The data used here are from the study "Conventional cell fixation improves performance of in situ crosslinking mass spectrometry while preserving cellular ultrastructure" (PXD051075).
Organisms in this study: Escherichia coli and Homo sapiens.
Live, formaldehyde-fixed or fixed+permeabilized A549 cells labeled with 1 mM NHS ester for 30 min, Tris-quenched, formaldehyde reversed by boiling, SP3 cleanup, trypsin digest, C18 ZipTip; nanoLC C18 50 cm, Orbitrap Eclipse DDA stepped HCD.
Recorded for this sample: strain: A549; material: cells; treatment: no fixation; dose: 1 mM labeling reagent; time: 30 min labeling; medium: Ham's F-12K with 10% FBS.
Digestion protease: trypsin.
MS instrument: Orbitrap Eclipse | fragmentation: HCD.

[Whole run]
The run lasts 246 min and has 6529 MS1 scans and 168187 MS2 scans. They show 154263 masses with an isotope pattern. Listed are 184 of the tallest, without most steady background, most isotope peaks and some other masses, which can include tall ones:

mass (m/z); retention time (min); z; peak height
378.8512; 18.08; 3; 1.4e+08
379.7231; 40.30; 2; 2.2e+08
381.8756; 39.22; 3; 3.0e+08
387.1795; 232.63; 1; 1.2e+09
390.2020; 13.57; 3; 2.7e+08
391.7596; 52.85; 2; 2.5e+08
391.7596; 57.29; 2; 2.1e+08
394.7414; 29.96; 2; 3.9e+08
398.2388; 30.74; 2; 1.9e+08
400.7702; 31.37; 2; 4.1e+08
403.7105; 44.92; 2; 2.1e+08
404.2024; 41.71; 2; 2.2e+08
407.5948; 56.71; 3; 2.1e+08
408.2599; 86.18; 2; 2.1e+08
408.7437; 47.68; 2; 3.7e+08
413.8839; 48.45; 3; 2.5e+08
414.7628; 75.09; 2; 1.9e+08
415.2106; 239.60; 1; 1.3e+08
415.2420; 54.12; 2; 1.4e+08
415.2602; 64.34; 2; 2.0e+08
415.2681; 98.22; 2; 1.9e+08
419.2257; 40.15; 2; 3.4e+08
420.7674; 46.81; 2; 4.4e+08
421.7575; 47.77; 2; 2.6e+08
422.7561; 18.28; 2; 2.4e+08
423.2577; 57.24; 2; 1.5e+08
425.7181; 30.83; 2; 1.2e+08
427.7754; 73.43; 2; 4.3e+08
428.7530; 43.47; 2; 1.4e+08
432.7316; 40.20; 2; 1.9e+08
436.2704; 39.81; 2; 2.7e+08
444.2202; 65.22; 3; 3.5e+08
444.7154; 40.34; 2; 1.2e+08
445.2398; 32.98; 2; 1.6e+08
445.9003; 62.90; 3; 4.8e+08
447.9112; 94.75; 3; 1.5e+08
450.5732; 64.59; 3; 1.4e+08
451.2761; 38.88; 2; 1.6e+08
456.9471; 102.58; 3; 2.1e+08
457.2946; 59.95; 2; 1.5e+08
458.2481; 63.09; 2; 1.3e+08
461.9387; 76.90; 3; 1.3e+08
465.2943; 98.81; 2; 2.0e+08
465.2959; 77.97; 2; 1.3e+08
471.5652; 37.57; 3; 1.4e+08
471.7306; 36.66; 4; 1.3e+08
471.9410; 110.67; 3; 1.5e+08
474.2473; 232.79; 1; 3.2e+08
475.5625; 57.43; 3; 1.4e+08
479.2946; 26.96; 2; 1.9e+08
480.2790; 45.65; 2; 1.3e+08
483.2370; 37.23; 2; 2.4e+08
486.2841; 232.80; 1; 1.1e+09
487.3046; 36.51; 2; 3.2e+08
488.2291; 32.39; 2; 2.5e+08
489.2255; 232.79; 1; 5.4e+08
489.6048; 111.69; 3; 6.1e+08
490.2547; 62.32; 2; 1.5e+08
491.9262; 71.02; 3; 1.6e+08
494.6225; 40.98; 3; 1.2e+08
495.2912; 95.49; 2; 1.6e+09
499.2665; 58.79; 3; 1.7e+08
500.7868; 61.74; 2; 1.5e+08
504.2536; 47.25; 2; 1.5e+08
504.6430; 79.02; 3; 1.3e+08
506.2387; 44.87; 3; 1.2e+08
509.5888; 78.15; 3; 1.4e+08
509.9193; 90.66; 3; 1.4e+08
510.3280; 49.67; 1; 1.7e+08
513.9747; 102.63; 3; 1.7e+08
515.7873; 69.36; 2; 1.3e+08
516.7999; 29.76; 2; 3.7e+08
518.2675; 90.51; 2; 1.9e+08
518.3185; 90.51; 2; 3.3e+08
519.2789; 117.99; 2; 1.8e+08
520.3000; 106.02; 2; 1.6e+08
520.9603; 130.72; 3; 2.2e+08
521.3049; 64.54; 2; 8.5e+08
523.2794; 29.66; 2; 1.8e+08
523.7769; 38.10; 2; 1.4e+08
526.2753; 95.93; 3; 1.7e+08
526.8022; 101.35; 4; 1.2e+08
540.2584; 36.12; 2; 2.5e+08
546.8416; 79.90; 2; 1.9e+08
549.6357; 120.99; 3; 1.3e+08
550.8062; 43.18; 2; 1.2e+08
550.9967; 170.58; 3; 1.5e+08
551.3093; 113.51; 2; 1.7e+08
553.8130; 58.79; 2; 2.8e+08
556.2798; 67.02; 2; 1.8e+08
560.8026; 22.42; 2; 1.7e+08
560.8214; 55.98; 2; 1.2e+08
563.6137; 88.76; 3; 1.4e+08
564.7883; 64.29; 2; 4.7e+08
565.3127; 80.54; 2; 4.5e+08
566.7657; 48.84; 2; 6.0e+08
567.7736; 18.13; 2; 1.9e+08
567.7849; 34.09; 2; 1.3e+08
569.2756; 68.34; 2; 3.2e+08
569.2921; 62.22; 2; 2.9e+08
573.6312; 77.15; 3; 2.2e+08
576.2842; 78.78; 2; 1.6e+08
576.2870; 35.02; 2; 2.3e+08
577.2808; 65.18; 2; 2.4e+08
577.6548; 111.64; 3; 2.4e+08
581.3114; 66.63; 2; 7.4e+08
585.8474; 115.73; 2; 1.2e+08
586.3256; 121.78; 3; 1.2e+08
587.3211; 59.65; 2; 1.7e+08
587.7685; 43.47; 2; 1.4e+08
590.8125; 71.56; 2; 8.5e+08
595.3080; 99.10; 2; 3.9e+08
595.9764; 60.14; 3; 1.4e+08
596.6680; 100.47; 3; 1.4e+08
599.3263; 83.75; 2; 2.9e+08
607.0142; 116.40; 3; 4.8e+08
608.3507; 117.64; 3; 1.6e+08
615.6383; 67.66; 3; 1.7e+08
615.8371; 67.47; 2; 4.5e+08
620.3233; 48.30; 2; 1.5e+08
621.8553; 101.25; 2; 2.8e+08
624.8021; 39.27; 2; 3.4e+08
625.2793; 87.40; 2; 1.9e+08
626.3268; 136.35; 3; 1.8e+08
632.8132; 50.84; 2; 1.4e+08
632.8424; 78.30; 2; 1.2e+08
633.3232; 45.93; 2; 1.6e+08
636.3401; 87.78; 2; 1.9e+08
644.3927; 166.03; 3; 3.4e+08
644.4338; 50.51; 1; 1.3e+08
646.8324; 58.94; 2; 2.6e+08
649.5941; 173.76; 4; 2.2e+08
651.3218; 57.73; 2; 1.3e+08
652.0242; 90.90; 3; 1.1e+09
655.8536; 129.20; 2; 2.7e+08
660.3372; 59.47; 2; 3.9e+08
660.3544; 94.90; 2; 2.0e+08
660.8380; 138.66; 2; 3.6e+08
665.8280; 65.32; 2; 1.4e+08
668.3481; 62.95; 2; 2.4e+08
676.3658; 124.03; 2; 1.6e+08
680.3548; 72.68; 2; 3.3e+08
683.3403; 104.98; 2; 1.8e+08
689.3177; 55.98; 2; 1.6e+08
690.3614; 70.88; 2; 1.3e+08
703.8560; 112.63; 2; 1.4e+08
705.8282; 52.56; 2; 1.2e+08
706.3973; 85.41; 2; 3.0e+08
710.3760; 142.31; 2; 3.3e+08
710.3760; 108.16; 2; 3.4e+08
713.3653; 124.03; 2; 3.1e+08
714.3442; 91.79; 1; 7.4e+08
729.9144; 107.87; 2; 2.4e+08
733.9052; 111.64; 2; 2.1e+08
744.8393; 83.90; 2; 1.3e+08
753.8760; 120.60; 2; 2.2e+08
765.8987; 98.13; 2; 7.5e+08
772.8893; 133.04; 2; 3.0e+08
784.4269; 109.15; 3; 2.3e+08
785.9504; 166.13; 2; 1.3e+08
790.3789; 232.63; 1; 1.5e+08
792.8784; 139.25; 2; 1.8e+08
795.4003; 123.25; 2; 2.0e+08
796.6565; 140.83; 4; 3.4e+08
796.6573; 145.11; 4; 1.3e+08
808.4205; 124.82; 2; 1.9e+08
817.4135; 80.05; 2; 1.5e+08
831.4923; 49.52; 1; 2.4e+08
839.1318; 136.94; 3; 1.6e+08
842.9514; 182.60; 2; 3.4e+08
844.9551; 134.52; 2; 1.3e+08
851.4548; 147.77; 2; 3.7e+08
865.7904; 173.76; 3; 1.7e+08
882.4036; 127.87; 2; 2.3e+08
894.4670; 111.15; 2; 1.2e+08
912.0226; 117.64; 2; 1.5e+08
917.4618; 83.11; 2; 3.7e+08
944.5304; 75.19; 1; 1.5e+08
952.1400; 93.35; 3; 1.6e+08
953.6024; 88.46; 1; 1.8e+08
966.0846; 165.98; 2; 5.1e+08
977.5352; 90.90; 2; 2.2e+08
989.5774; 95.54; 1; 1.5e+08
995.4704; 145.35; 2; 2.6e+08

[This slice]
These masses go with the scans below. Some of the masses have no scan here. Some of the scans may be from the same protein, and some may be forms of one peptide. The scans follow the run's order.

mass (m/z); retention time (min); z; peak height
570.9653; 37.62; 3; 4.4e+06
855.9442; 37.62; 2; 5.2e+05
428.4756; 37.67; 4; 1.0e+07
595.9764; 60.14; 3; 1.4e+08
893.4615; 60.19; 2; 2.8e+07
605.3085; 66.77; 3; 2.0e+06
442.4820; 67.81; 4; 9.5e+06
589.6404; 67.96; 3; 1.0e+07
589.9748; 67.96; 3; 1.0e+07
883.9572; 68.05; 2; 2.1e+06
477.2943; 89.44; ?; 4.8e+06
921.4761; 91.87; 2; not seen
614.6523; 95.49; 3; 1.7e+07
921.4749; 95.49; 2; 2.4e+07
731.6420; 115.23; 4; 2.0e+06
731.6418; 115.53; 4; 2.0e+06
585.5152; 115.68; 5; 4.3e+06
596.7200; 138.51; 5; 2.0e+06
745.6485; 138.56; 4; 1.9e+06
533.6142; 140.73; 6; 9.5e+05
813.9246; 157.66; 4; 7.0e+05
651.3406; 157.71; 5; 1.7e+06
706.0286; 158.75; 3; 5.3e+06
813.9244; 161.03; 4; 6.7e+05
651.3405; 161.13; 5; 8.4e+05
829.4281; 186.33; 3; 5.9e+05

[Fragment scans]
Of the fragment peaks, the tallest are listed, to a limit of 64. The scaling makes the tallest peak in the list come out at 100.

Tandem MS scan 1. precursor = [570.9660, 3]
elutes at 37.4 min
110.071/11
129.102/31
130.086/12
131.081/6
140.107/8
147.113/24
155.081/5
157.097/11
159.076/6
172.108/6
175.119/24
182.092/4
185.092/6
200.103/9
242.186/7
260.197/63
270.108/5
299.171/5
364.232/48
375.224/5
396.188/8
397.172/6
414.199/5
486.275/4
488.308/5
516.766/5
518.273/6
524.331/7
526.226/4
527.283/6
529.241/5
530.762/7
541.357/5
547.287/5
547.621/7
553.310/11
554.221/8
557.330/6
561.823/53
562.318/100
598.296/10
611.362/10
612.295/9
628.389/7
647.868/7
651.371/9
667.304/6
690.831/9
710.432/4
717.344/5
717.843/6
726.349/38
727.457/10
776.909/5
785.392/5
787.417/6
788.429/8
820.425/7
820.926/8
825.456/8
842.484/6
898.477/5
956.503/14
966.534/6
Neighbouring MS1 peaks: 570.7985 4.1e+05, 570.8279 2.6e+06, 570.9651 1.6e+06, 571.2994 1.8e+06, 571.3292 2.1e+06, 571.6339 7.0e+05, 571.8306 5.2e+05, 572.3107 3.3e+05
Fragment ions: 147.11 y1; 260.20 y2; 375.22 y3; 488.31 y4; 651.37 y5; 788.43 y6; 647.87 y10^2; 776.91 y12^2; 518.27 y12^3; 820.43 y13^2; 547.29 y13^3; 159.08 b2; 554.22 b5; 667.30 b6; 530.76 b9^2; 612.30 b10^2; 726.35 b12^2; 129.10 y1-H2O; 130.09 y1-NH3; 242.19 y2-H2O; 898.48 y7-H2O; 270.11 b3-H2O; 717.34 b12-H2O^2; 717.84 b12-NH3^2; 131.08 a2; 526.23 a5; 529.24 int HYID; 110.07 H immonium; 547.62 y13^3 13C; 820.93 y13^2 13C
Best hit: ASEEHLKQHYIDLK
How sure: confident, 99%
Source protein: Isoform 3 of Nucleoside diphosphate kinase B (NME2, P22392-2) (or a close relative)

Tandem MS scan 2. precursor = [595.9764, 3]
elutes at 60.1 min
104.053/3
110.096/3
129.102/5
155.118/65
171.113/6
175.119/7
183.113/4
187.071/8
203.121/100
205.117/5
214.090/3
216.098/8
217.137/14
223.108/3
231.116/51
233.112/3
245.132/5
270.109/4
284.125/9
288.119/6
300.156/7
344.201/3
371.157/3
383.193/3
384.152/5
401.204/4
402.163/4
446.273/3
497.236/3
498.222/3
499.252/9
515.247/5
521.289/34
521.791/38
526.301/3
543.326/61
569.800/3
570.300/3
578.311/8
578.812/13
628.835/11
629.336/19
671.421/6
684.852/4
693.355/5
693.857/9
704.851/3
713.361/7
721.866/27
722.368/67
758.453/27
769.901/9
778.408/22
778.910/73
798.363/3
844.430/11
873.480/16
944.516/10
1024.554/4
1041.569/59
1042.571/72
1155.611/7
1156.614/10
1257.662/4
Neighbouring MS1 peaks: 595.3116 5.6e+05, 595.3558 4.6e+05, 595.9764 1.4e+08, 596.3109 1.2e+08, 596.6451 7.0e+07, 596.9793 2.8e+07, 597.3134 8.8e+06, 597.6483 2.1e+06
Fragment ions: 175.12 y1; 446.27 y4; 543.33 y5; 671.42 y6; 758.45 y7; 873.48 y8; 944.52 y9; 1041.57 y10; 521.29 y10^2; 1155.61 y11; 578.31 y11^2; 628.84 y12^2; 693.36 y13^2; 721.87 y14^2; 778.41 y15^2; 231.12 b2; 344.20 b3; 526.30 y5-NH3; 569.80 y11-NH3^2; 769.90 y15-NH3^2; 203.12 a2; 171.11 int LG; 187.07 int GE; 216.10 int TN; 217.14 int ML-CO; 245.13 int ML; 270.11 int GET-H2O; 284.13 int PAD; 288.12 int GET; 300.16 int LGE; 371.16 int PADS; 401.20 int LGET; 402.16 int GETN; 499.25 int PADSK; 104.05 M immonium; 521.79 y10^2 13C; 570.30 y11-NH3^2 13C; 1042.57 y10 13C; 1156.61 y11 13C
Best hit: VMLGETNPADSKPGTIR
How sure: confident, 99%
Source protein: Isoform 3 of Nucleoside diphosphate kinase B (NME2, P22392-2) (or a close relative)

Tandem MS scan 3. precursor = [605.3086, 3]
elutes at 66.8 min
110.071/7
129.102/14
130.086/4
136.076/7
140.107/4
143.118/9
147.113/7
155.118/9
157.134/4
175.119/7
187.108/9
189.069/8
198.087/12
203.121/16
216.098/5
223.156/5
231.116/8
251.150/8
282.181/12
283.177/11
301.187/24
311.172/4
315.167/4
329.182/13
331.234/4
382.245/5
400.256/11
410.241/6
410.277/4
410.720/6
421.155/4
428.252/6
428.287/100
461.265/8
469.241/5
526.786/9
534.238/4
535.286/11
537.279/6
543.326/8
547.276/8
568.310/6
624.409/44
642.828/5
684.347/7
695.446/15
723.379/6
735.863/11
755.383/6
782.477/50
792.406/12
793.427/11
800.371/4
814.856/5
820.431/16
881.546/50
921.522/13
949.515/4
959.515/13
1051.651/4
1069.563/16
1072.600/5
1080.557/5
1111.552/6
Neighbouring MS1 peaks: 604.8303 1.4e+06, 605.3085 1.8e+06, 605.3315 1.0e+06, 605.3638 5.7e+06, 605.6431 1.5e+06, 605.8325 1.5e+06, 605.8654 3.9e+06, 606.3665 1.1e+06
Fragment ions: 175.12 y1; 543.33 y5; 1069.56 y10; 535.29 y10^2; 642.83 y12^2; 735.86 y14^2; 792.41 y15^2; 231.12 b2; 203.12 a2
Best hit: VMLGETNPADS[+27.9949]KPGTIR
How sure: doubtful, 35%
Source protein: Isoform 3 of Nucleoside diphosphate kinase B (NME2, P22392-2) (or a close relative), if the peptide is right

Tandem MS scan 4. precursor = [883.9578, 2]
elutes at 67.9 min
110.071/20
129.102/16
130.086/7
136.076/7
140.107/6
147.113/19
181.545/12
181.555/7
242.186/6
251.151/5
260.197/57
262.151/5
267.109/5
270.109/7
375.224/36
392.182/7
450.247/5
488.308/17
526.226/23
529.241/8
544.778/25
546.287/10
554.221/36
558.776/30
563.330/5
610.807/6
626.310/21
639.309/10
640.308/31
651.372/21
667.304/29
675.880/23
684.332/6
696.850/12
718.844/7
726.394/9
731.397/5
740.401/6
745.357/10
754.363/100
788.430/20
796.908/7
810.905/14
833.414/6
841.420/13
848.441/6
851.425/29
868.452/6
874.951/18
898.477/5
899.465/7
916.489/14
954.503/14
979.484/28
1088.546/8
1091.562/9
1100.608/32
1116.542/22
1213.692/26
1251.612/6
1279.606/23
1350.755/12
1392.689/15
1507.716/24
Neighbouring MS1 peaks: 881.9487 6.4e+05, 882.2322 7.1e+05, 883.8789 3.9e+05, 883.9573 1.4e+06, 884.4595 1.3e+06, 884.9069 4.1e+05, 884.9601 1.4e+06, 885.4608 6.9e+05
Compared with scan 1, the neutral mass is about 56.02 Da heavier. Shared peaks include that scan's b5, b6, y1, y2, y3, y4, y5 and y6. Shifted by that mass, divided by the ion's charge: scan 1's b9^2 to 558.78, b10^2 to 640.31, b12^2 to 754.36, y10^2 to 675.88, y13^2 to 848.44.
Fragment ions: 147.11 y1; 260.20 y2; 375.22 y3; 488.31 y4; 651.37 y5; 788.43 y6; 916.49 y7; 1100.61 y8; 1213.69 y9; 1350.76 y10; 675.88 y10^2; 740.40 y11^2; 848.44 y13^2; 554.22 b5; 667.30 b6; 851.43 b7; 979.48 b8; 1116.54 b9; 558.78 b9^2; 1279.61 b10; 640.31 b10^2; 1392.69 b11; 696.85 b11^2; 1507.72 b12; 754.36 b12^2; 810.91 b13^2; 129.10 y1-H2O; 130.09 y1-NH3; 242.19 y2-H2O; 898.48 y7-H2O; 899.47 y7-NH3; 731.40 y11-H2O^2; 270.11 b3-H2O; 833.41 b7-H2O; 745.36 b12-H2O^2; 526.23 a5; 639.31 a6; 1088.55 a9; 1251.61 a10; 874.95 precursor-H2O^2; 251.15 int HL; 267.11 int EH; 392.18 int YID; 450.25 int K[+56.0262]QH; 529.24 int HYID; 563.33 int HLK[+56.0262]Q; 110.07 H immonium; 136.08 Y immonium
Best hit: ASEEHLK[+56.0262]QHYIDLK
How sure: fairly confident, 90%
Source protein: Isoform 3 of Nucleoside diphosphate kinase B (NME2, P22392-2) (or a close relative)

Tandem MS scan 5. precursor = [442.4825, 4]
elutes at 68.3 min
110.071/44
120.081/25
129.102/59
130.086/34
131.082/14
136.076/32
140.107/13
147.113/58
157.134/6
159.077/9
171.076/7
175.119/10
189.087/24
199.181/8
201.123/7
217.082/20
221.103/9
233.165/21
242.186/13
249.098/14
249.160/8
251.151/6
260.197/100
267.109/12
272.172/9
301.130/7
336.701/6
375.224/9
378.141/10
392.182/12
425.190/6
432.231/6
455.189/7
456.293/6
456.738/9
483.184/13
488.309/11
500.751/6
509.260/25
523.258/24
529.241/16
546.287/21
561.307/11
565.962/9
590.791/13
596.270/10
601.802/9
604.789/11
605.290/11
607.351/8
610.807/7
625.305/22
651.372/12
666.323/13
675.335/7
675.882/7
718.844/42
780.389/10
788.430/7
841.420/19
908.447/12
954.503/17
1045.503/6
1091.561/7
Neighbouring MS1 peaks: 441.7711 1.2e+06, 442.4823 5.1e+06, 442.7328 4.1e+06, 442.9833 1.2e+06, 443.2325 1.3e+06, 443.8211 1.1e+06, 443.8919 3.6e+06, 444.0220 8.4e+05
The same neutral mass as scan 4, at another charge and at about the same time. Shared peaks include that scan's y1, y2, y3, y4, y5, y6 and y10^2.
Fragment ions: 147.11 y1; 260.20 y2; 375.22 y3; 488.31 y4; 651.37 y5; 788.43 y6; 607.35 y9^2; 675.88 y10^2; 565.96 y13^3; 159.08 b2; 129.10 y1-H2O; 130.09 y1-NH3; 242.19 y2-H2O; 131.08 a2; 392.18 int YID; 483.18 int SEEH; 529.24 int HYID; 110.07 H immonium; 136.08 Y immonium
Best hit: ASEEHLK[+56.0262]QHYIDLK
How sure: leaning, 80%
Source protein: Isoform 3 of Nucleoside diphosphate kinase B (NME2, P22392-2) (or a close relative), if the peptide is right

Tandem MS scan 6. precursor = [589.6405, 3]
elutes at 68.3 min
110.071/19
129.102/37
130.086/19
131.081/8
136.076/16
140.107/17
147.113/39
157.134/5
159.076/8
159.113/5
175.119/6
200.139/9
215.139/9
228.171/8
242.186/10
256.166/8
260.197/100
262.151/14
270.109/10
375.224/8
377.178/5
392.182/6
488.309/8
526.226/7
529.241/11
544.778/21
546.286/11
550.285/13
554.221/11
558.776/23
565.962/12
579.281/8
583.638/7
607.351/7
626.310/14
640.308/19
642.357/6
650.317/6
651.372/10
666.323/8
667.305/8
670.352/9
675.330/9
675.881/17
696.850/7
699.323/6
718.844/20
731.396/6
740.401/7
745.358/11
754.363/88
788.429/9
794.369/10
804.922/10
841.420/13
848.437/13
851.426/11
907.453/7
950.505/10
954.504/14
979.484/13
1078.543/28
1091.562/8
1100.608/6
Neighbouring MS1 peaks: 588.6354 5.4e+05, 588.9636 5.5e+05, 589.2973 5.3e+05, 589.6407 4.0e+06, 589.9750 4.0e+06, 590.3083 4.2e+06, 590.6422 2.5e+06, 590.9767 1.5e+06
The same neutral mass as scan 4, at another charge and at about the same time. The peaks in common include scan 4's y3, y4, y5, y6, y8, y10^2, y11^2 and y13^2.
Fragment ions: 147.11 y1; 260.20 y2; 375.22 y3; 488.31 y4; 651.37 y5; 788.43 y6; 1100.61 y8; 607.35 y9^2; 675.88 y10^2; 740.40 y11^2; 804.92 y12^2; 848.44 y13^2; 565.96 y13^3; 159.08 b2; 554.22 b5; 667.31 b6; 851.43 b7; 979.48 b8; 558.78 b9^2; 640.31 b10^2; 696.85 b11^2; 754.36 b12^2; 129.10 y1-H2O; 130.09 y1-NH3; 242.19 y2-H2O; 731.40 y11-H2O^2; 270.11 b3-H2O; 745.36 b12-H2O^2; 131.08 a2; 526.23 a5; 583.64 precursor-H2O^3; 392.18 int YID; 529.24 int HYID; 110.07 H immonium; 136.08 Y immonium
Best hit: ASEEHLK[+56.0262]QHYIDLK
How sure: fairly confident, 90%
Source protein: Isoform 3 of Nucleoside diphosphate kinase B (NME2, P22392-2) (or a close relative)

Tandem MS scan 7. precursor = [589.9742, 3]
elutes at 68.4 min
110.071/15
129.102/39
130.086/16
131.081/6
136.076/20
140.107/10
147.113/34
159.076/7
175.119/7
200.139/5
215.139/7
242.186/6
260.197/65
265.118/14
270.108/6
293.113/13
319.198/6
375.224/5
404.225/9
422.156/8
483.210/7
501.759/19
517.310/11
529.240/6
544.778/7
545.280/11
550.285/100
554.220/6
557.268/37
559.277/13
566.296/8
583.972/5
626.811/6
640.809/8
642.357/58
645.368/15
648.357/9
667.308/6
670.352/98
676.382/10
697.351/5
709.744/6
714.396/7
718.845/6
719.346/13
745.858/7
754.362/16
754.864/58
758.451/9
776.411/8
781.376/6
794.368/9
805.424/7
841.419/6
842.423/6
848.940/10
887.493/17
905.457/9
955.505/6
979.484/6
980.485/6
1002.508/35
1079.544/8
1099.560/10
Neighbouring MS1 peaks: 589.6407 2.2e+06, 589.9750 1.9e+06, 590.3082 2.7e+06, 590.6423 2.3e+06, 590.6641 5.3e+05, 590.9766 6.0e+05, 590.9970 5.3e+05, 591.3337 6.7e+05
Fragment ions: 147.11 y1; 260.20 y2; 375.22 y3; 676.38 y10^2; 805.42 y12^2; 848.94 y13^2; 566.30 y13^3; 159.08 b2; 554.22 b5; 667.31 b6; 559.28 b9^2; 640.81 b10^2; 697.35 b11^2; 754.86 b12^2; 129.10 y1-H2O; 130.09 y1-NH3; 242.19 y2-H2O; 955.51 y7-H2O; 270.11 b3-H2O; 905.46 b8-H2O; 745.86 b12-H2O^2; 131.08 a2; 583.97 precursor-H2O^3; 110.07 H immonium; 136.08 Y immonium
Best hit: ASEEHLKQH[+57.0215]YIDLK
How sure: doubtful, 35%
Could also be: ASEEHLK[+57.0215]QHYIDLK [doubtful, 35%]
Source protein: Isoform 3 of Nucleoside diphosphate kinase B (NME2, P22392-2) (or a close relative), if the peptide is right

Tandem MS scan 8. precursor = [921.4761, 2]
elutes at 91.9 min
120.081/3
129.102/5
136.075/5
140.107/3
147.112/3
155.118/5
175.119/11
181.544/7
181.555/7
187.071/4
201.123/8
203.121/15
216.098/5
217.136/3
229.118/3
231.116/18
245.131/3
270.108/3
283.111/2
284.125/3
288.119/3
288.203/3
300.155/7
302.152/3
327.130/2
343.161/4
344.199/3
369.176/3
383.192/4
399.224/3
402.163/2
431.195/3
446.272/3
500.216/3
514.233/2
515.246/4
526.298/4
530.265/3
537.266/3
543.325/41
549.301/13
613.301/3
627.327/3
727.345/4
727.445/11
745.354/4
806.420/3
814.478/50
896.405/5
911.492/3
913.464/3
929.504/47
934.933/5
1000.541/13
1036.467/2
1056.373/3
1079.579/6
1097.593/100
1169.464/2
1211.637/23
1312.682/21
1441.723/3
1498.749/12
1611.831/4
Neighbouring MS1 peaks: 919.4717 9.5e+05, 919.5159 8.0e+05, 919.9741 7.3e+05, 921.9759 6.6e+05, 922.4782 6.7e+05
Relative to scan 2, this peptide measures about 56.03 Da heavier. Recurring here: that scan's b2, b3, y1, y4 and y5. Shifted by that mass: scan 2's y6 to 727.45, y7 to 814.48, y8 to 929.50, y9 to 1000.54, y10 to 1097.59.
Fragment ions: 175.12 y1; 288.20 y2; 446.27 y4; 543.33 y5; 727.45 y6; 814.48 y7; 929.50 y8; 1000.54 y9; 1097.59 y10; 549.30 y10^2; 1211.64 y11; 1312.68 y12; 1441.72 y13; 1498.75 y14; 1611.83 y15; 806.42 y15^2; 231.12 b2; 344.20 b3; 530.27 b5; 745.35 b7; 526.30 y5-NH3; 911.49 y8-H2O; 1079.58 y10-H2O; 613.30 b6-H2O; 203.12 a2; 187.07 int GE; 216.10 int TN; 217.14 int ML-CO; 245.13 int ML; 270.11 int GET-H2O; 284.13 int PAD; 288.12 int GET; 300.16 int LGE; 302.15 int MLG; 402.16 int GETN; 431.20 int MLGE
Best hit: VMLGETNPADSK[+56.0262]PGTIR
How sure: fairly confident, 90%
Source protein: Isoform 3 of Nucleoside diphosphate kinase B (NME2, P22392-2) (or a close relative)

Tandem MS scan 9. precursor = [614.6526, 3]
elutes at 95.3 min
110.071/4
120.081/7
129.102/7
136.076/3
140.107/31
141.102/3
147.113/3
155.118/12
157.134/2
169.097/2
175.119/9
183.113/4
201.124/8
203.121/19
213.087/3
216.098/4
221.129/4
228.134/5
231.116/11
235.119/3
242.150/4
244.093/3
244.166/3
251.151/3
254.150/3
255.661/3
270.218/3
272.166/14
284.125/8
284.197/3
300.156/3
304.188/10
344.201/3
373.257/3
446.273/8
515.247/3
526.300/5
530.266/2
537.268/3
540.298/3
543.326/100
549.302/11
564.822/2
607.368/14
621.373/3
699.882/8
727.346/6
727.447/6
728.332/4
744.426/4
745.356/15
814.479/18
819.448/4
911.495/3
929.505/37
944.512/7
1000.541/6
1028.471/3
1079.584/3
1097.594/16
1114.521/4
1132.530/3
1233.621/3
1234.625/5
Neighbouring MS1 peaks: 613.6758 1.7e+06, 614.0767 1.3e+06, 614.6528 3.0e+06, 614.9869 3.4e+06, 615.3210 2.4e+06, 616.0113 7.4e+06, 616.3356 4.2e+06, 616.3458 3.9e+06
The same neutral mass as scan 8, at another charge, but 3 min later. The peaks in common include scan 8's y4, y5, y6, y7, y8, y9, y10 and y10^2.
Fragment ions: 175.12 y1; 446.27 y4; 543.33 y5; 272.17 y5^2; 727.45 y6; 814.48 y7; 929.51 y8; 1000.54 y9; 1097.59 y10; 549.30 y10^2; 231.12 b2; 344.20 b3; 530.27 b5; 745.36 b7; 1028.47 b10; 526.30 y5-NH3; 911.50 y8-H2O; 1079.58 y10-H2O; 540.30 y10-H2O^2; 728.33 b7-NH3; 203.12 a2; 141.10 int PA-CO; 169.10 int PA; 216.10 int TN; 284.13 int PAD; 300.16 int LGE
Best hit: VMLGETNPADSK[+56.0262]PGTIR
How sure: fairly confident, 90%
Source protein: Isoform 3 of Nucleoside diphosphate kinase B (NME2, P22392-2) (or a close relative)

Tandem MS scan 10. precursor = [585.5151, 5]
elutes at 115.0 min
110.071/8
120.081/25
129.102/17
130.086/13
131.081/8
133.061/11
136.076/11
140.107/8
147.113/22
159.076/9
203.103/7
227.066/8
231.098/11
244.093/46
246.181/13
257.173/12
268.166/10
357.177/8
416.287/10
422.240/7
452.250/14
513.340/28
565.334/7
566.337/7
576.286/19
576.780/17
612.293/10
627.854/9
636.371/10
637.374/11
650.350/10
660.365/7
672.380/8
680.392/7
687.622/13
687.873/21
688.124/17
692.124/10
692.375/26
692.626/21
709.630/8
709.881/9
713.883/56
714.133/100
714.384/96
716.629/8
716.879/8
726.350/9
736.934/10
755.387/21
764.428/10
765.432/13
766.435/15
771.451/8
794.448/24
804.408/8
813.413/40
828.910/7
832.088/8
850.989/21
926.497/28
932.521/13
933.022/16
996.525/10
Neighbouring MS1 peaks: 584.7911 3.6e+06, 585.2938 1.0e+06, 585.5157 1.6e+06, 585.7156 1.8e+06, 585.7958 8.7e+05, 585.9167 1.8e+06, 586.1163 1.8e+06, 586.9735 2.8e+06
Fragment ions: 147.11 y1; 246.18 y2; 416.29 y4; 513.34 y5; 257.17 y5^2; 680.39 y11^2; 736.93 y12^2; 794.45 y13^2; 850.99 y14^2; 932.52 y15^2; 159.08 b2; 612.29 b10^2; 726.35 b12^2; 755.39 b18^3; 804.41 b19^3; 129.10 y1-H2O; 130.09 y1-NH3; 131.08 a2; 268.17 int PGL; 110.07 H immonium; 120.08 F immonium; 136.08 Y immonium; 933.02 y15^2 13C
Best hit: ASEEHLKQHYIDLK[+56.0262]DRPFFPGLVK
How sure: doubtful, 35%
Source protein: Isoform 3 of Nucleoside diphosphate kinase B (NME2, P22392-2) (or a close relative), if the peptide is right

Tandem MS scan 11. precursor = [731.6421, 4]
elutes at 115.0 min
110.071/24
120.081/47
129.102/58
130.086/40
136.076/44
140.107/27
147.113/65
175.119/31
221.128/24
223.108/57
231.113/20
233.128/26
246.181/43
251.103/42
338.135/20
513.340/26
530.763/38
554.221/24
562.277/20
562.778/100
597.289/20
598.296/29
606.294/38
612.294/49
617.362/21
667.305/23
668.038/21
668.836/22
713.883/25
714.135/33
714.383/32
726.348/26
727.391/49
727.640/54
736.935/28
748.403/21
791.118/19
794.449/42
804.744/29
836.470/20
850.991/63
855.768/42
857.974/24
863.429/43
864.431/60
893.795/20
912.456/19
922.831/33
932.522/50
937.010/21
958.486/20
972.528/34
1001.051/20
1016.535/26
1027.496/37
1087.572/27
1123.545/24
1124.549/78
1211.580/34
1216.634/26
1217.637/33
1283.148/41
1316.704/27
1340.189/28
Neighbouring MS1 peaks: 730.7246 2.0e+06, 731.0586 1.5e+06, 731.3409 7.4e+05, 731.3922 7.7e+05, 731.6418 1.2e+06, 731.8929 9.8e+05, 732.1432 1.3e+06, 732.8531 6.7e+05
Relative to scan 4, the neutral mass is about 1156.64 Da heavier. Recurring here: scan 4's b5, b6 and y1.
Fragment ions: 147.11 y1; 246.18 y2; 513.34 y5; 736.94 y12^2; 794.45 y13^2; 850.99 y14^2; 932.52 y15^2; 1001.05 y16^2; 836.47 y20^3; 713.88 y23^4; 554.22 b5; 667.31 b6; 530.76 b9^2; 612.29 b10^2; 668.84 b11^2; 726.35 b12^2; 1283.15 b21^2; 855.77 b21^3; 129.10 y1-H2O; 130.09 y1-NH3; 727.39 precursor-NH3^4; 110.07 H immonium; 120.08 F immonium; 136.08 Y immonium; 714.14 y23^4 13C; 714.38 y23^4 13C2; 727.64 precursor-NH3^4 13C
Best hit: ASEEHLKQHYIDLK[+56.0262]DRPFFPGLVK
How sure: leaning, 80%
Source protein: Isoform 3 of Nucleoside diphosphate kinase B (NME2, P22392-2) (or a close relative), if the peptide is right

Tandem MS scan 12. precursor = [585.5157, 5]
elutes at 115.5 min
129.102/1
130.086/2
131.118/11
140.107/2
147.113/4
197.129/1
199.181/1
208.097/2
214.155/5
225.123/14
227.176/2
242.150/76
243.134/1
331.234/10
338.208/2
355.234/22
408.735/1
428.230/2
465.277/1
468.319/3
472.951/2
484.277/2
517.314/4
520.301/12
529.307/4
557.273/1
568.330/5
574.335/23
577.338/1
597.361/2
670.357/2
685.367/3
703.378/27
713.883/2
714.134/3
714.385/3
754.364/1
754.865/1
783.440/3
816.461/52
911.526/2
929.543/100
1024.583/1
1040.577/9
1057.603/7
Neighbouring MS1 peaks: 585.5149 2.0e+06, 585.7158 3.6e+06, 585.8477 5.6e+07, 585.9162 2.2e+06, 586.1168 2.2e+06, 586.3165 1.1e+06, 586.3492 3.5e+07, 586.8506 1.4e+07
Fragment ions: 147.11 y1; 242.15 b2; 355.23 b3; 484.28 b4; 597.36 b5; 129.10 y1-H2O; 130.09 y1-NH3; 225.12 b2-NH3; 338.21 b3-NH3; 214.16 a2
Best hit: IQLEIYQYEEDILTVLGVLLSDTQK
How sure: doubtful, 30%
Could also be: ASEEHLK[+56.0262]QHYIDLKDRPFFPGLVK [doubtful, 10%]

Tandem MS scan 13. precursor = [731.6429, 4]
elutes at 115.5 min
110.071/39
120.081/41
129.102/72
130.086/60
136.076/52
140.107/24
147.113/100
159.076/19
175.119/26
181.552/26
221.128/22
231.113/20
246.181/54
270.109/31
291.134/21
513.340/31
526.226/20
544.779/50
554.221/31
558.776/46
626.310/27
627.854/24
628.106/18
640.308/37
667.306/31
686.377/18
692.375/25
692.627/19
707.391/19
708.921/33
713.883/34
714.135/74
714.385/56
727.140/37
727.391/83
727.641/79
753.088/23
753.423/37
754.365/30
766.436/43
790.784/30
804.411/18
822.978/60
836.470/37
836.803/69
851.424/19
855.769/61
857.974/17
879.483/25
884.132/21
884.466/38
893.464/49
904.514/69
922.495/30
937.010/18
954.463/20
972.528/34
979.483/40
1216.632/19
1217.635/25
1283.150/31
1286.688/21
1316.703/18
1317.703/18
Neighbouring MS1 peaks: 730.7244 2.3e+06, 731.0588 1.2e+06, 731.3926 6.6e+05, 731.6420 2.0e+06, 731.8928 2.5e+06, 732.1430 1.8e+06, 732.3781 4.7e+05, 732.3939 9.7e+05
Compared with scan 4, the neutral mass is about 1156.64 Da heavier. The peaks in common include scan 4's b5, b6, b7, b8, b9^2, b10^2, b12^2 and y1.
Fragment ions: 147.11 y1; 246.18 y2; 513.34 y5; 708.92 y12^2; 766.44 y13^2; 822.98 y14^2; 753.09 y18^3; 790.78 y19^3; 836.47 y20^3; 879.48 y21^3; 922.50 y22^3; 713.88 y23^4; 159.08 b2; 554.22 b5; 667.31 b6; 851.42 b7; 979.48 b8; 558.78 b9^2; 640.31 b10^2; 754.37 b12^2; 804.41 b19^3; 1283.15 b21^2; 855.77 b21^3; 893.46 b22^3; 129.10 y1-H2O; 130.09 y1-NH3; 270.11 b3-H2O; 526.23 a5; 727.14 precursor-H2O^4; 727.39 precursor-NH3^4; 110.07 H immonium; 120.08 F immonium; 136.08 Y immonium; 714.14 y23^4 13C; 714.39 y23^4 13C2; 727.64 precursor-NH3^4 13C; 753.42 y18^3 13C; 836.80 y20^3 13C
Best hit: ASEEHLK[+56.0262]QHYIDLKDRPFFPGLVK
How sure: fairly confident, 90%
Source protein: Isoform 3 of Nucleoside diphosphate kinase B (NME2, P22392-2) (or a close relative)

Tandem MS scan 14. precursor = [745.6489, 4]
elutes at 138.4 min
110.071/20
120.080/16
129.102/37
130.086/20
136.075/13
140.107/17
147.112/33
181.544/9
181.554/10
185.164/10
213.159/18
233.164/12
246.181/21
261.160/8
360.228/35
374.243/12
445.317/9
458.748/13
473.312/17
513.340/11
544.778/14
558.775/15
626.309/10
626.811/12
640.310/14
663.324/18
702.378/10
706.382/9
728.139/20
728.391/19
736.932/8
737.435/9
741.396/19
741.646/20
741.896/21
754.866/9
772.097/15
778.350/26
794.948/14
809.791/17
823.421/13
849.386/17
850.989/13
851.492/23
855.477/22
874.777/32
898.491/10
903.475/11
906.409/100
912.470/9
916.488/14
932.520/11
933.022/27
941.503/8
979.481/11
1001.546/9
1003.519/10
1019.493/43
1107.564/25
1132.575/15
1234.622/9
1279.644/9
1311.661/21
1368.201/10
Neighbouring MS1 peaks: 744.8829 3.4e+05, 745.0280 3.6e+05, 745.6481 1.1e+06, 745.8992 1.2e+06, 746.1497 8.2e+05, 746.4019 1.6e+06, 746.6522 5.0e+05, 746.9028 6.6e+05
Fragment ions: 147.11 y1; 246.18 y2; 513.34 y5; 736.93 y12^2; 850.99 y14^2; 932.52 y15^2; 979.48 b8; 558.78 b9^2; 640.31 b10^2; 129.10 y1-H2O; 130.09 y1-NH3; 741.40 precursor-NH3^4; 110.07 H immonium; 120.08 F immonium; 136.08 Y immonium; 737.44 y12^2 13C; 741.65 precursor-NH3^4 13C; 741.90 precursor-NH3^4 13C2; 851.49 y14^2 13C
Best hit: ASEEHLK[+56.0262]QHYIDLK[+56.0262]DRPFFPGLVK
How sure: doubtful, 35%
Source protein: Isoform 3 of Nucleoside diphosphate kinase B (NME2, P22392-2) (or a close relative), if the peptide is right

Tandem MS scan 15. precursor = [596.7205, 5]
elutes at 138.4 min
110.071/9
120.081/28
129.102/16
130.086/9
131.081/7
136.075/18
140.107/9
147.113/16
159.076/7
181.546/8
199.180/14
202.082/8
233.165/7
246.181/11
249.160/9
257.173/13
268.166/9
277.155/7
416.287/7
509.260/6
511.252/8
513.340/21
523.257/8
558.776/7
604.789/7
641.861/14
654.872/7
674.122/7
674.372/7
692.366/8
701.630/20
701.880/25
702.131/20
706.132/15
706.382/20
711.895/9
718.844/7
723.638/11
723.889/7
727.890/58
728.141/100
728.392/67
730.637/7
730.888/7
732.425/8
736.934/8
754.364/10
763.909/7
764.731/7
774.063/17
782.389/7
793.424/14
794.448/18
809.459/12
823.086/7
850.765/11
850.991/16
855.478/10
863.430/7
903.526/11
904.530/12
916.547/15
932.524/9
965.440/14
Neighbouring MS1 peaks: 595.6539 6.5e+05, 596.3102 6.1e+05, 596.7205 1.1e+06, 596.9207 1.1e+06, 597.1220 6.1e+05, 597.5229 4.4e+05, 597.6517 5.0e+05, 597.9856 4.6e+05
Compared with scan 13, the neutral mass is about 56.02 Da heavier. Recurring here: scan 13's b2, b9^2, b12^2, y1, y2 and y5. Shifted by that mass, divided by the ion's charge: that scan's b19^3 to 823.09, y12^2 to 736.93, y13^2 to 794.45, y14^2 to 850.99, y19^3 to 809.46.
Fragment ions: 147.11 y1; 246.18 y2; 416.29 y4; 513.34 y5; 257.17 y5^2; 904.53 y8; 736.93 y12^2; 794.45 y13^2; 850.99 y14^2; 932.52 y15^2; 809.46 y19^3; 159.08 b2; 558.78 b9^2; 754.36 b12^2; 774.06 b18^3; 823.09 b19^3; 129.10 y1-H2O; 130.09 y1-NH3; 131.08 a2; 268.17 int PGL; 110.07 H immonium; 120.08 F immonium; 136.08 Y immonium
Best hit: ASEEHLK[+56.0262]QHYIDLK[+56.0262]DRPFFPGLVK
How sure: leaning, 75%
Source protein: Isoform 3 of Nucleoside diphosphate kinase B (NME2, P22392-2) (or a close relative), if the peptide is right

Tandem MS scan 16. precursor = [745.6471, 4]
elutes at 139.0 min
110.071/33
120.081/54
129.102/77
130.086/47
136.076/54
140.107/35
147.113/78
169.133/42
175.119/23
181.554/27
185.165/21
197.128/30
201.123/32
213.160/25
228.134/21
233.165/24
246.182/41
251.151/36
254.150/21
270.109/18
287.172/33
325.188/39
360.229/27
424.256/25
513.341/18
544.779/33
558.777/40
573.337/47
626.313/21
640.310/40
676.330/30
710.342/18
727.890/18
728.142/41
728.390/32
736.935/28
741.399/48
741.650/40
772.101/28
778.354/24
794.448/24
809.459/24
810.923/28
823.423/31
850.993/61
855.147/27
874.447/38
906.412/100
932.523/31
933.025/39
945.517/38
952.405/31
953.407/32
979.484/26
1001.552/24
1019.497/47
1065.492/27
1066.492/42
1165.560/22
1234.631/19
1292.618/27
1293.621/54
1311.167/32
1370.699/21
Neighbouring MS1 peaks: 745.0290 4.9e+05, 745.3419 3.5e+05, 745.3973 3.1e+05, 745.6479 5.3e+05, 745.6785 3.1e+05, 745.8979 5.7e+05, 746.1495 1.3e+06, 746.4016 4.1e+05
Fragment ions: 147.11 y1; 246.18 y2; 513.34 y5; 736.94 y12^2; 794.45 y13^2; 850.99 y14^2; 932.52 y15^2; 809.46 y19^3; 855.15 y20^3; 727.89 y23^4; 979.48 b8; 558.78 b9^2; 640.31 b10^2; 1311.17 b21^2; 874.45 b21^3; 129.10 y1-H2O; 130.09 y1-NH3; 270.11 b3-H2O; 741.40 precursor-NH3^4; 110.07 H immonium; 120.08 F immonium; 136.08 Y immonium; 728.14 y23^4 13C; 728.39 y23^4 13C2; 741.65 precursor-NH3^4 13C; 933.03 y15^2 13C
Best hit: ASEEHLK[+56.0262]QHYIDLK[+56.0262]DRPFFPGLVK
How sure: doubtful, 35%
Source protein: Isoform 3 of Nucleoside diphosphate kinase B (NME2, P22392-2) (or a close relative), if the peptide is right

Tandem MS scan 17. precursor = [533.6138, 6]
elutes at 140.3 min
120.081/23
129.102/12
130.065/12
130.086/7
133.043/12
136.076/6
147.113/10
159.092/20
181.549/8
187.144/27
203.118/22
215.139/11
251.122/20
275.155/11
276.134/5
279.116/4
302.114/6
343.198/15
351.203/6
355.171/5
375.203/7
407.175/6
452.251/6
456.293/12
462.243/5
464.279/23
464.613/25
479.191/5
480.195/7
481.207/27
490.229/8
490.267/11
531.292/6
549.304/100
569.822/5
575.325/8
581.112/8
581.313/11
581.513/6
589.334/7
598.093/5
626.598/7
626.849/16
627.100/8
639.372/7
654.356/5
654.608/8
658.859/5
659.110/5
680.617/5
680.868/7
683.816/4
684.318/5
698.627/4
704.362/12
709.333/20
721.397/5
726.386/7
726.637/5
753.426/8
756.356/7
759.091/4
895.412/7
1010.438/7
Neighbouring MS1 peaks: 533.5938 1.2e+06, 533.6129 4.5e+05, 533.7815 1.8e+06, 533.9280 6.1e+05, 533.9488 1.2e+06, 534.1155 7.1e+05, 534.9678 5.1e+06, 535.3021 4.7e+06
Fragment ions: 147.11 y1; 575.33 y10^2; 639.37 y11^2; 464.28 y12^3; 753.43 y13^2; 721.40 y18^3; 759.09 y19^3; 279.12 b2; 407.18 b3; 129.10 y1-H2O; 130.09 y1-NH3; 895.41 b15-NH3^2; 251.12 a2; 120.08 F immonium; 136.08 Y immonium; 464.61 y12^3 13C
Best hit: FMQASEDLLKEHYVDLKDRPFFAGLVK
How sure: fairly confident, 90%
Source protein: Isoform 3 of Nucleoside diphosphate kinase B (NME2, P22392-2) (or a close relative)
Looks chimeric with: TIQFVDWC[+57.0215]PTGFK, 3+, precursor 533.59. Ions: 215.14 b2; 343.20 b3; 351.20 y3; 452.25 y4; 490.27 b4; 549.30 y5; 589.33 b5; 704.36 b6; 709.33 y6; 1010.44 y8

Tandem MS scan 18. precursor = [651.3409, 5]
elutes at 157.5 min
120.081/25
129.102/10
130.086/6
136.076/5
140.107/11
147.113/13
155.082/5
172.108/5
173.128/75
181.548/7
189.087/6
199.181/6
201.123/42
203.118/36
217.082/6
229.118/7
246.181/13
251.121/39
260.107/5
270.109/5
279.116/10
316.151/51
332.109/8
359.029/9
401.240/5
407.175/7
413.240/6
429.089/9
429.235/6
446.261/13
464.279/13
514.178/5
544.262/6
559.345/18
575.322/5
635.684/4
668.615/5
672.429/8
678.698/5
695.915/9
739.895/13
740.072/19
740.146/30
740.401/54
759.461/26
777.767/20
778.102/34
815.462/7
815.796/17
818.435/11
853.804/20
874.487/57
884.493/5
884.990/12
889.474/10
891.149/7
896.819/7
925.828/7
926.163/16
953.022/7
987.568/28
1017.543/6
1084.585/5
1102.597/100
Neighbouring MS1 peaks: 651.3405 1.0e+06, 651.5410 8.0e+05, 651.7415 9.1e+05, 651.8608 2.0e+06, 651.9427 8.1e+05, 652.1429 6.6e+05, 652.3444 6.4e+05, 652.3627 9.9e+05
Compared with scan 17, the neutral mass is about 56.03 Da heavier. The peaks in common include that scan's b2, b3, y1, y10^2 and y12^3. Moved by the same mass, divided by the ion's charge: scan 17's y18^3 to 740.07, y19^3 to 777.77.
Fragment ions: 147.11 y1; 246.18 y2; 575.32 y10^2; 695.92 y12^2; 464.28 y12^3; 884.49 y15^2; 953.02 y16^2; 635.68 y16^3; 1017.54 y17^2; 678.70 y17^3; 740.07 y18^3; 777.77 y19^3; 815.46 y20^3; 853.80 y21^3; 896.82 y22^3; 925.83 y23^3; 279.12 b2; 407.18 b3; 129.10 y1-H2O; 130.09 y1-NH3; 251.12 a2; 332.11 int SED; 120.08 F immonium; 136.08 Y immonium; 778.10 y19^3 13C; 815.80 y20^3 13C; 926.16 y23^3 13C
Best hit: FMQASEDLLK[+56.0262]EHYVDLKDRPFFAGLVK
How sure: leaning, 70%
Source protein: Isoform 3 of Nucleoside diphosphate kinase B (NME2, P22392-2) (or a close relative), if the peptide is right

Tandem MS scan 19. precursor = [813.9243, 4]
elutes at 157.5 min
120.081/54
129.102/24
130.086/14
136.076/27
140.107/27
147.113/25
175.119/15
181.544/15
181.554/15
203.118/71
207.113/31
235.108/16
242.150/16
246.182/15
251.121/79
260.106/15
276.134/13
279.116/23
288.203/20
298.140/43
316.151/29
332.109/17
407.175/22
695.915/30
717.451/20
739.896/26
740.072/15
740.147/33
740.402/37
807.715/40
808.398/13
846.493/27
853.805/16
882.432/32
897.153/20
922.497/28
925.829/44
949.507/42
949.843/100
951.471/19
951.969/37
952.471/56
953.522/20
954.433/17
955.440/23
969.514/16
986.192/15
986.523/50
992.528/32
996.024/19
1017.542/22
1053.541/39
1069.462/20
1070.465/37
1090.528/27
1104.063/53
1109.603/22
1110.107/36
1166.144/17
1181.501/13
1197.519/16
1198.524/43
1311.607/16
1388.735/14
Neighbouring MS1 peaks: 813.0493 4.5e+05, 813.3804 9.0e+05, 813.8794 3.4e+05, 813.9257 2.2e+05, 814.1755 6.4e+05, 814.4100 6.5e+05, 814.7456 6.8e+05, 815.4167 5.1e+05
Fragment ions: 147.11 y1; 246.18 y2; 695.92 y12^2; 1017.54 y17^2; 1109.60 y18^2; 740.07 y18^3; 1166.14 y19^2; 853.81 y21^3; 925.83 y23^3; 949.51 y24^3; 279.12 b2; 407.18 b3; 129.10 y1-H2O; 130.09 y1-NH3; 251.12 a2; 242.15 int AGL; 276.13 int FAG; 332.11 int SED; 120.08 F immonium; 136.08 Y immonium; 740.40 y18^3 13C; 949.84 y24^3 13C; 1110.11 y18^2 13C
Best hit: FMQASEDLLK[+56.0262]EHYVDLKDRPFFAGLVK
How sure: tentative, 40%
Source protein: Isoform 3 of Nucleoside diphosphate kinase B (NME2, P22392-2) (or a close relative), if the peptide is right

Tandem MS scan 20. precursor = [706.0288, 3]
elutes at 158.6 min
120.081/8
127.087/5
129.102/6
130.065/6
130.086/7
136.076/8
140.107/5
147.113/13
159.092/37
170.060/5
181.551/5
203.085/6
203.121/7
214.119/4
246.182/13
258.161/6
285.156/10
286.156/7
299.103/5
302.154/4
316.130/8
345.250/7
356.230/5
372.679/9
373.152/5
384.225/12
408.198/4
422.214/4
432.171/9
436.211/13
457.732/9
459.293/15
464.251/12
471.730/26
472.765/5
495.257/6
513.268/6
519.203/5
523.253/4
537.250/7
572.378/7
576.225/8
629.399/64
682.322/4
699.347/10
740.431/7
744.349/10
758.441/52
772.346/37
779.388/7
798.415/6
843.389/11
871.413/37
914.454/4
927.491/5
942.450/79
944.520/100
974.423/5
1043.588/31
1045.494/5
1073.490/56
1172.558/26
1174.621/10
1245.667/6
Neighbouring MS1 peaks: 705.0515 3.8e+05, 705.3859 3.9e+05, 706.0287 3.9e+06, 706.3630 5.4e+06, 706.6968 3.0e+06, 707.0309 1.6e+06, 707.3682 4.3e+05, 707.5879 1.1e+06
Fragment ions: 147.11 y1; 246.18 y2; 345.25 y3; 459.29 y4; 572.38 y5; 629.40 y6; 758.44 y7; 944.52 y8; 472.77 y8^2; 1043.59 y9; 1174.62 y10; 1245.67 y11; 432.17 b3; 519.20 b4; 576.23 b5; 772.35 b7; 871.41 b8; 436.21 b8^2; 942.45 b9; 471.73 b9^2; 1073.49 b10; 537.25 b10^2; 1172.56 b11; 744.35 b13^2; 129.10 y1-H2O; 130.09 y1-NH3; 740.43 y7-H2O; 927.49 y8-NH3; 464.25 y8-NH3^2; 914.45 a9; 1045.49 a10; 203.09 int AM; 214.12 int NV; 258.16 int VW-CO; 285.16 int GLN; 286.16 int VW; 302.15 int VAM; 316.13 int WE; 373.15 int WEG; 384.23 int GLNV; 136.08 Y immonium; 159.09 W immonium
Best hit: YMHSGPVVAMVWEGLNVVK
How sure: confident, 99%
Source protein: Isoform 3 of Nucleoside diphosphate kinase B (NME2, P22392-2) (or a close relative)

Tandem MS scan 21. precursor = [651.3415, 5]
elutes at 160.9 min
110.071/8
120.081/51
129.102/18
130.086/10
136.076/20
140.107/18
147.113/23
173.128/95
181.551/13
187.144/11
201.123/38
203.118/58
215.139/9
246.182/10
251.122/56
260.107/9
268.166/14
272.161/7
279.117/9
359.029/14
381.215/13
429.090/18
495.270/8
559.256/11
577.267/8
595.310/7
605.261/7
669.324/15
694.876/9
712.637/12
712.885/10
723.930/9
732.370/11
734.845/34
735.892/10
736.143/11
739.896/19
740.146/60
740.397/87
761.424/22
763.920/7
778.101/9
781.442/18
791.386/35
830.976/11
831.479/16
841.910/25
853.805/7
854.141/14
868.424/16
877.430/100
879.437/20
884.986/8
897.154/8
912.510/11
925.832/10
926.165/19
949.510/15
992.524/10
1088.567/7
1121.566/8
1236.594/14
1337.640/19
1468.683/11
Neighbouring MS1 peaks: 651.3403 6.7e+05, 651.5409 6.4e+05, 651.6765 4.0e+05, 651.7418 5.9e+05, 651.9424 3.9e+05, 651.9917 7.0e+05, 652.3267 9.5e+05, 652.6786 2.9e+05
Fragment ions: 147.11 y1; 246.18 y2; 723.93 y12^2; 781.44 y13^2; 830.98 y14^2; 912.51 y15^2; 853.81 y21^3; 925.83 y23^3; 949.51 y24^3; 279.12 b2; 129.10 y1-H2O; 130.09 y1-NH3; 251.12 a2; 110.07 H immonium; 120.08 F immonium; 136.08 Y immonium; 831.48 y14^2 13C; 854.14 y21^3 13C; 926.17 y23^3 13C
Best hit: FMQASEDLLKEHYVDLK[+56.0262]DRPFFAGLVK
How sure: doubtful, 30%
Source protein: Isoform 3 of Nucleoside diphosphate kinase B (NME2, P22392-2) (or a close relative), if the peptide is right

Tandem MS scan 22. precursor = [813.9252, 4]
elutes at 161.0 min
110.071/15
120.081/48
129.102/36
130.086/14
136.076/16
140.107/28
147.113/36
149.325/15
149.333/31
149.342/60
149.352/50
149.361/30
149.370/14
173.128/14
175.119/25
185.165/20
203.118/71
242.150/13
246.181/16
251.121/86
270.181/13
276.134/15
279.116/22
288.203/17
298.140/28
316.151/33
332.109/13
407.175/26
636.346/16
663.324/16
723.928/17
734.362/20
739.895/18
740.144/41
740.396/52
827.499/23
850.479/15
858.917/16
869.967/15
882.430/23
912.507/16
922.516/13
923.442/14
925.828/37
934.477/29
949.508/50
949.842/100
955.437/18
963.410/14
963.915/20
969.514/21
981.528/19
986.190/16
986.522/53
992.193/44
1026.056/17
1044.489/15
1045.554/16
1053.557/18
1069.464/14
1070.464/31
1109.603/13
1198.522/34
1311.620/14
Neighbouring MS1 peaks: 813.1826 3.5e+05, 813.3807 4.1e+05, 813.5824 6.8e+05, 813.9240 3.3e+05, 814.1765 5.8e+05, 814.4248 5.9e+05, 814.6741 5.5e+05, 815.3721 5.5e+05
Fragment ions: 147.11 y1; 246.18 y2; 723.93 y12^2; 912.51 y15^2; 1045.55 y17^2; 1109.60 y18^2; 925.83 y23^3; 949.51 y24^3; 992.19 y25^3; 279.12 b2; 407.18 b3; 129.10 y1-H2O; 130.09 y1-NH3; 251.12 a2; 242.15 int AGL; 270.18 int GLV; 276.13 int FAG; 332.11 int SED; 110.07 H immonium; 120.08 F immonium; 136.08 Y immonium; 949.84 y24^3 13C
Best hit: FMQASEDLLKEHYVDLK[+56.0262]DRPFFAGLVK
How sure: doubtful, 30%
Source protein: Isoform 3 of Nucleoside diphosphate kinase B (NME2, P22392-2) (or a close relative), if the peptide is right

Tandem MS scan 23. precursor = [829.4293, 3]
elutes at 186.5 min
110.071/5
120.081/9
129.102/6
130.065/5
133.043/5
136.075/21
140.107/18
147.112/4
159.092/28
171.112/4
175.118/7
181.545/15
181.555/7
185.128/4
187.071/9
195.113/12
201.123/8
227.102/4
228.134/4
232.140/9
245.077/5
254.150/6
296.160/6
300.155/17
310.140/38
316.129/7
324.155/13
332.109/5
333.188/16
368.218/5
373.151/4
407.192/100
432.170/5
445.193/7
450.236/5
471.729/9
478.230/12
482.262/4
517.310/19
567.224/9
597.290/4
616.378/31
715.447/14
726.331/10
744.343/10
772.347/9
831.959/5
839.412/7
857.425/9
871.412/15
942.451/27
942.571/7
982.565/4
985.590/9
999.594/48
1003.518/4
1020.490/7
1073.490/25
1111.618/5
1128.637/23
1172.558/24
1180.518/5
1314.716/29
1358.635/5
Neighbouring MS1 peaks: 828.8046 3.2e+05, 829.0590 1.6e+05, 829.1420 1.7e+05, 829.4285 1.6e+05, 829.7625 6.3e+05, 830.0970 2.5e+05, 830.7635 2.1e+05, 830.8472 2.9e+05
Against scan 20, the neutral mass is about 370.20 Da heavier. The peaks in common include that scan's b3, b7, b8, b9, b9^2, b10, b11 and b13^2. Shifted by that mass: scan 20's y1 to 517.31 (y4 here), y2 to 616.38 (y5 here), y3 to 715.45 (y6 here), y5 to 942.57 (y8 here), y6 to 999.59 (y9 here).
Fragment ions: 175.12 y1; 232.14 y2; 333.19 y3; 517.31 y4; 616.38 y5; 715.45 y6; 942.57 y8; 999.59 y9; 1128.64 y10; 1314.72 y11; 432.17 b3; 772.35 b7; 871.41 b8; 942.45 b9; 471.73 b9^2; 1073.49 b10; 1172.56 b11; 1358.64 b12; 744.34 b13^2; 982.57 y9-NH3; 1111.62 y10-NH3; 171.11 int VA; 187.07 int EG; 228.13 int LN; 254.15 int GPV; 300.16 int EGL; 316.13 int WE; 373.15 int WEG; 110.07 H immonium; 136.08 Y immonium; 159.09 W immonium
Best hit: YMHSGPVVAMVWEGLNVVK[+56.0262]TGR
How sure: fairly confident, 90%
Source protein: Isoform 3 of Nucleoside diphosphate kinase B (NME2, P22392-2) (or a close relative)

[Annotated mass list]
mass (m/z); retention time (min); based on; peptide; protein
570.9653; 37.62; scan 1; ASEEHLKQHYIDLK; NME2 (or a close relative)
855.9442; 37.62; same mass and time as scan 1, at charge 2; ASEEHLKQHYIDLK; NME2 (or a close relative)
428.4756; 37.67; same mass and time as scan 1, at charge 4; ASEEHLKQHYIDLK; NME2 (or a close relative)
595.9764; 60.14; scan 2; VMLGETNPADSKPGTIR; NME2 (or a close relative)
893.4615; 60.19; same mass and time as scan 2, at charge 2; VMLGETNPADSKPGTIR; NME2 (or a close relative)
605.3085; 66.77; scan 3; VMLGETNPADS[+27.9949]KPGTIR (only a guess); NME2 (or a close relative), if the peptide is right
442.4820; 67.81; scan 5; ASEEHLK[+56.0262]QHYIDLK (uncertain); NME2 (or a close relative), if the peptide is right
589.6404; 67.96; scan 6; ASEEHLK[+56.0262]QHYIDLK; NME2 (or a close relative)
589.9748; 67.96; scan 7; ASEEHLKQH[+57.0215]YIDLK (only a guess); NME2 (or a close relative), if the peptide is right
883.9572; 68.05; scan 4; ASEEHLK[+56.0262]QHYIDLK; NME2 (or a close relative)
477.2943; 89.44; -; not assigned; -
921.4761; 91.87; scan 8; VMLGETNPADSK[+56.0262]PGTIR; NME2 (or a close relative)
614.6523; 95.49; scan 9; VMLGETNPADSK[+56.0262]PGTIR; NME2 (or a close relative)
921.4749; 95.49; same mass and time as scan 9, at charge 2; VMLGETNPADSK[+56.0262]PGTIR; NME2 (or a close relative)
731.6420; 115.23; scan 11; ASEEHLKQHYIDLK[+56.0262]DRPFFPGLVK (uncertain); NME2 (or a close relative), if the peptide is right
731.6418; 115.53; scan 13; ASEEHLK[+56.0262]QHYIDLKDRPFFPGLVK; NME2 (or a close relative)
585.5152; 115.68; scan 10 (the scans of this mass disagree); ASEEHLKQHYIDLK[+56.0262]DRPFFPGLVK (only a guess); NME2 (or a close relative), if the peptide is right
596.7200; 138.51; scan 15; ASEEHLK[+56.0262]QHYIDLK[+56.0262]DRPFFPGLVK (uncertain); NME2 (or a close relative), if the peptide is right
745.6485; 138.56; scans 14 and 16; ASEEHLK[+56.0262]QHYIDLK[+56.0262]DRPFFPGLVK (only a guess); NME2 (or a close relative), if the peptide is right
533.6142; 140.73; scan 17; FMQASEDLLKEHYVDLKDRPFFAGLVK; NME2 (or a close relative)
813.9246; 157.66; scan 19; FMQASEDLLK[+56.0262]EHYVDLKDRPFFAGLVK (only a guess); NME2 (or a close relative), if the peptide is right
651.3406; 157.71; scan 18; FMQASEDLLK[+56.0262]EHYVDLKDRPFFAGLVK (uncertain); NME2 (or a close relative), if the peptide is right
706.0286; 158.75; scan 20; YMHSGPVVAMVWEGLNVVK; NME2 (or a close relative)
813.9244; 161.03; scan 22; FMQASEDLLKEHYVDLK[+56.0262]DRPFFAGLVK (only a guess); NME2 (or a close relative), if the peptide is right
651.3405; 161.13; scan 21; FMQASEDLLKEHYVDLK[+56.0262]DRPFFAGLVK (only a guess); NME2 (or a close relative), if the peptide is right
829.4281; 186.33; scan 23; YMHSGPVVAMVWEGLNVVK[+56.0262]TGR; NME2 (or a close relative)

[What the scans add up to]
- Scans 1, 2, 4, 6, 8, 9, 13, 17, 20 and 23: 6 peptides of Isoform 3 of Nucleoside diphosphate kinase B (NME2, P22392-2). These scans cover residues 40-105 and 158-181 of its 267 residues. Each could also come from a close relative. Scans 3, 5, 7, 10, 11, 14, 15, 16, 18, 19, 21 and 22 may belong here too.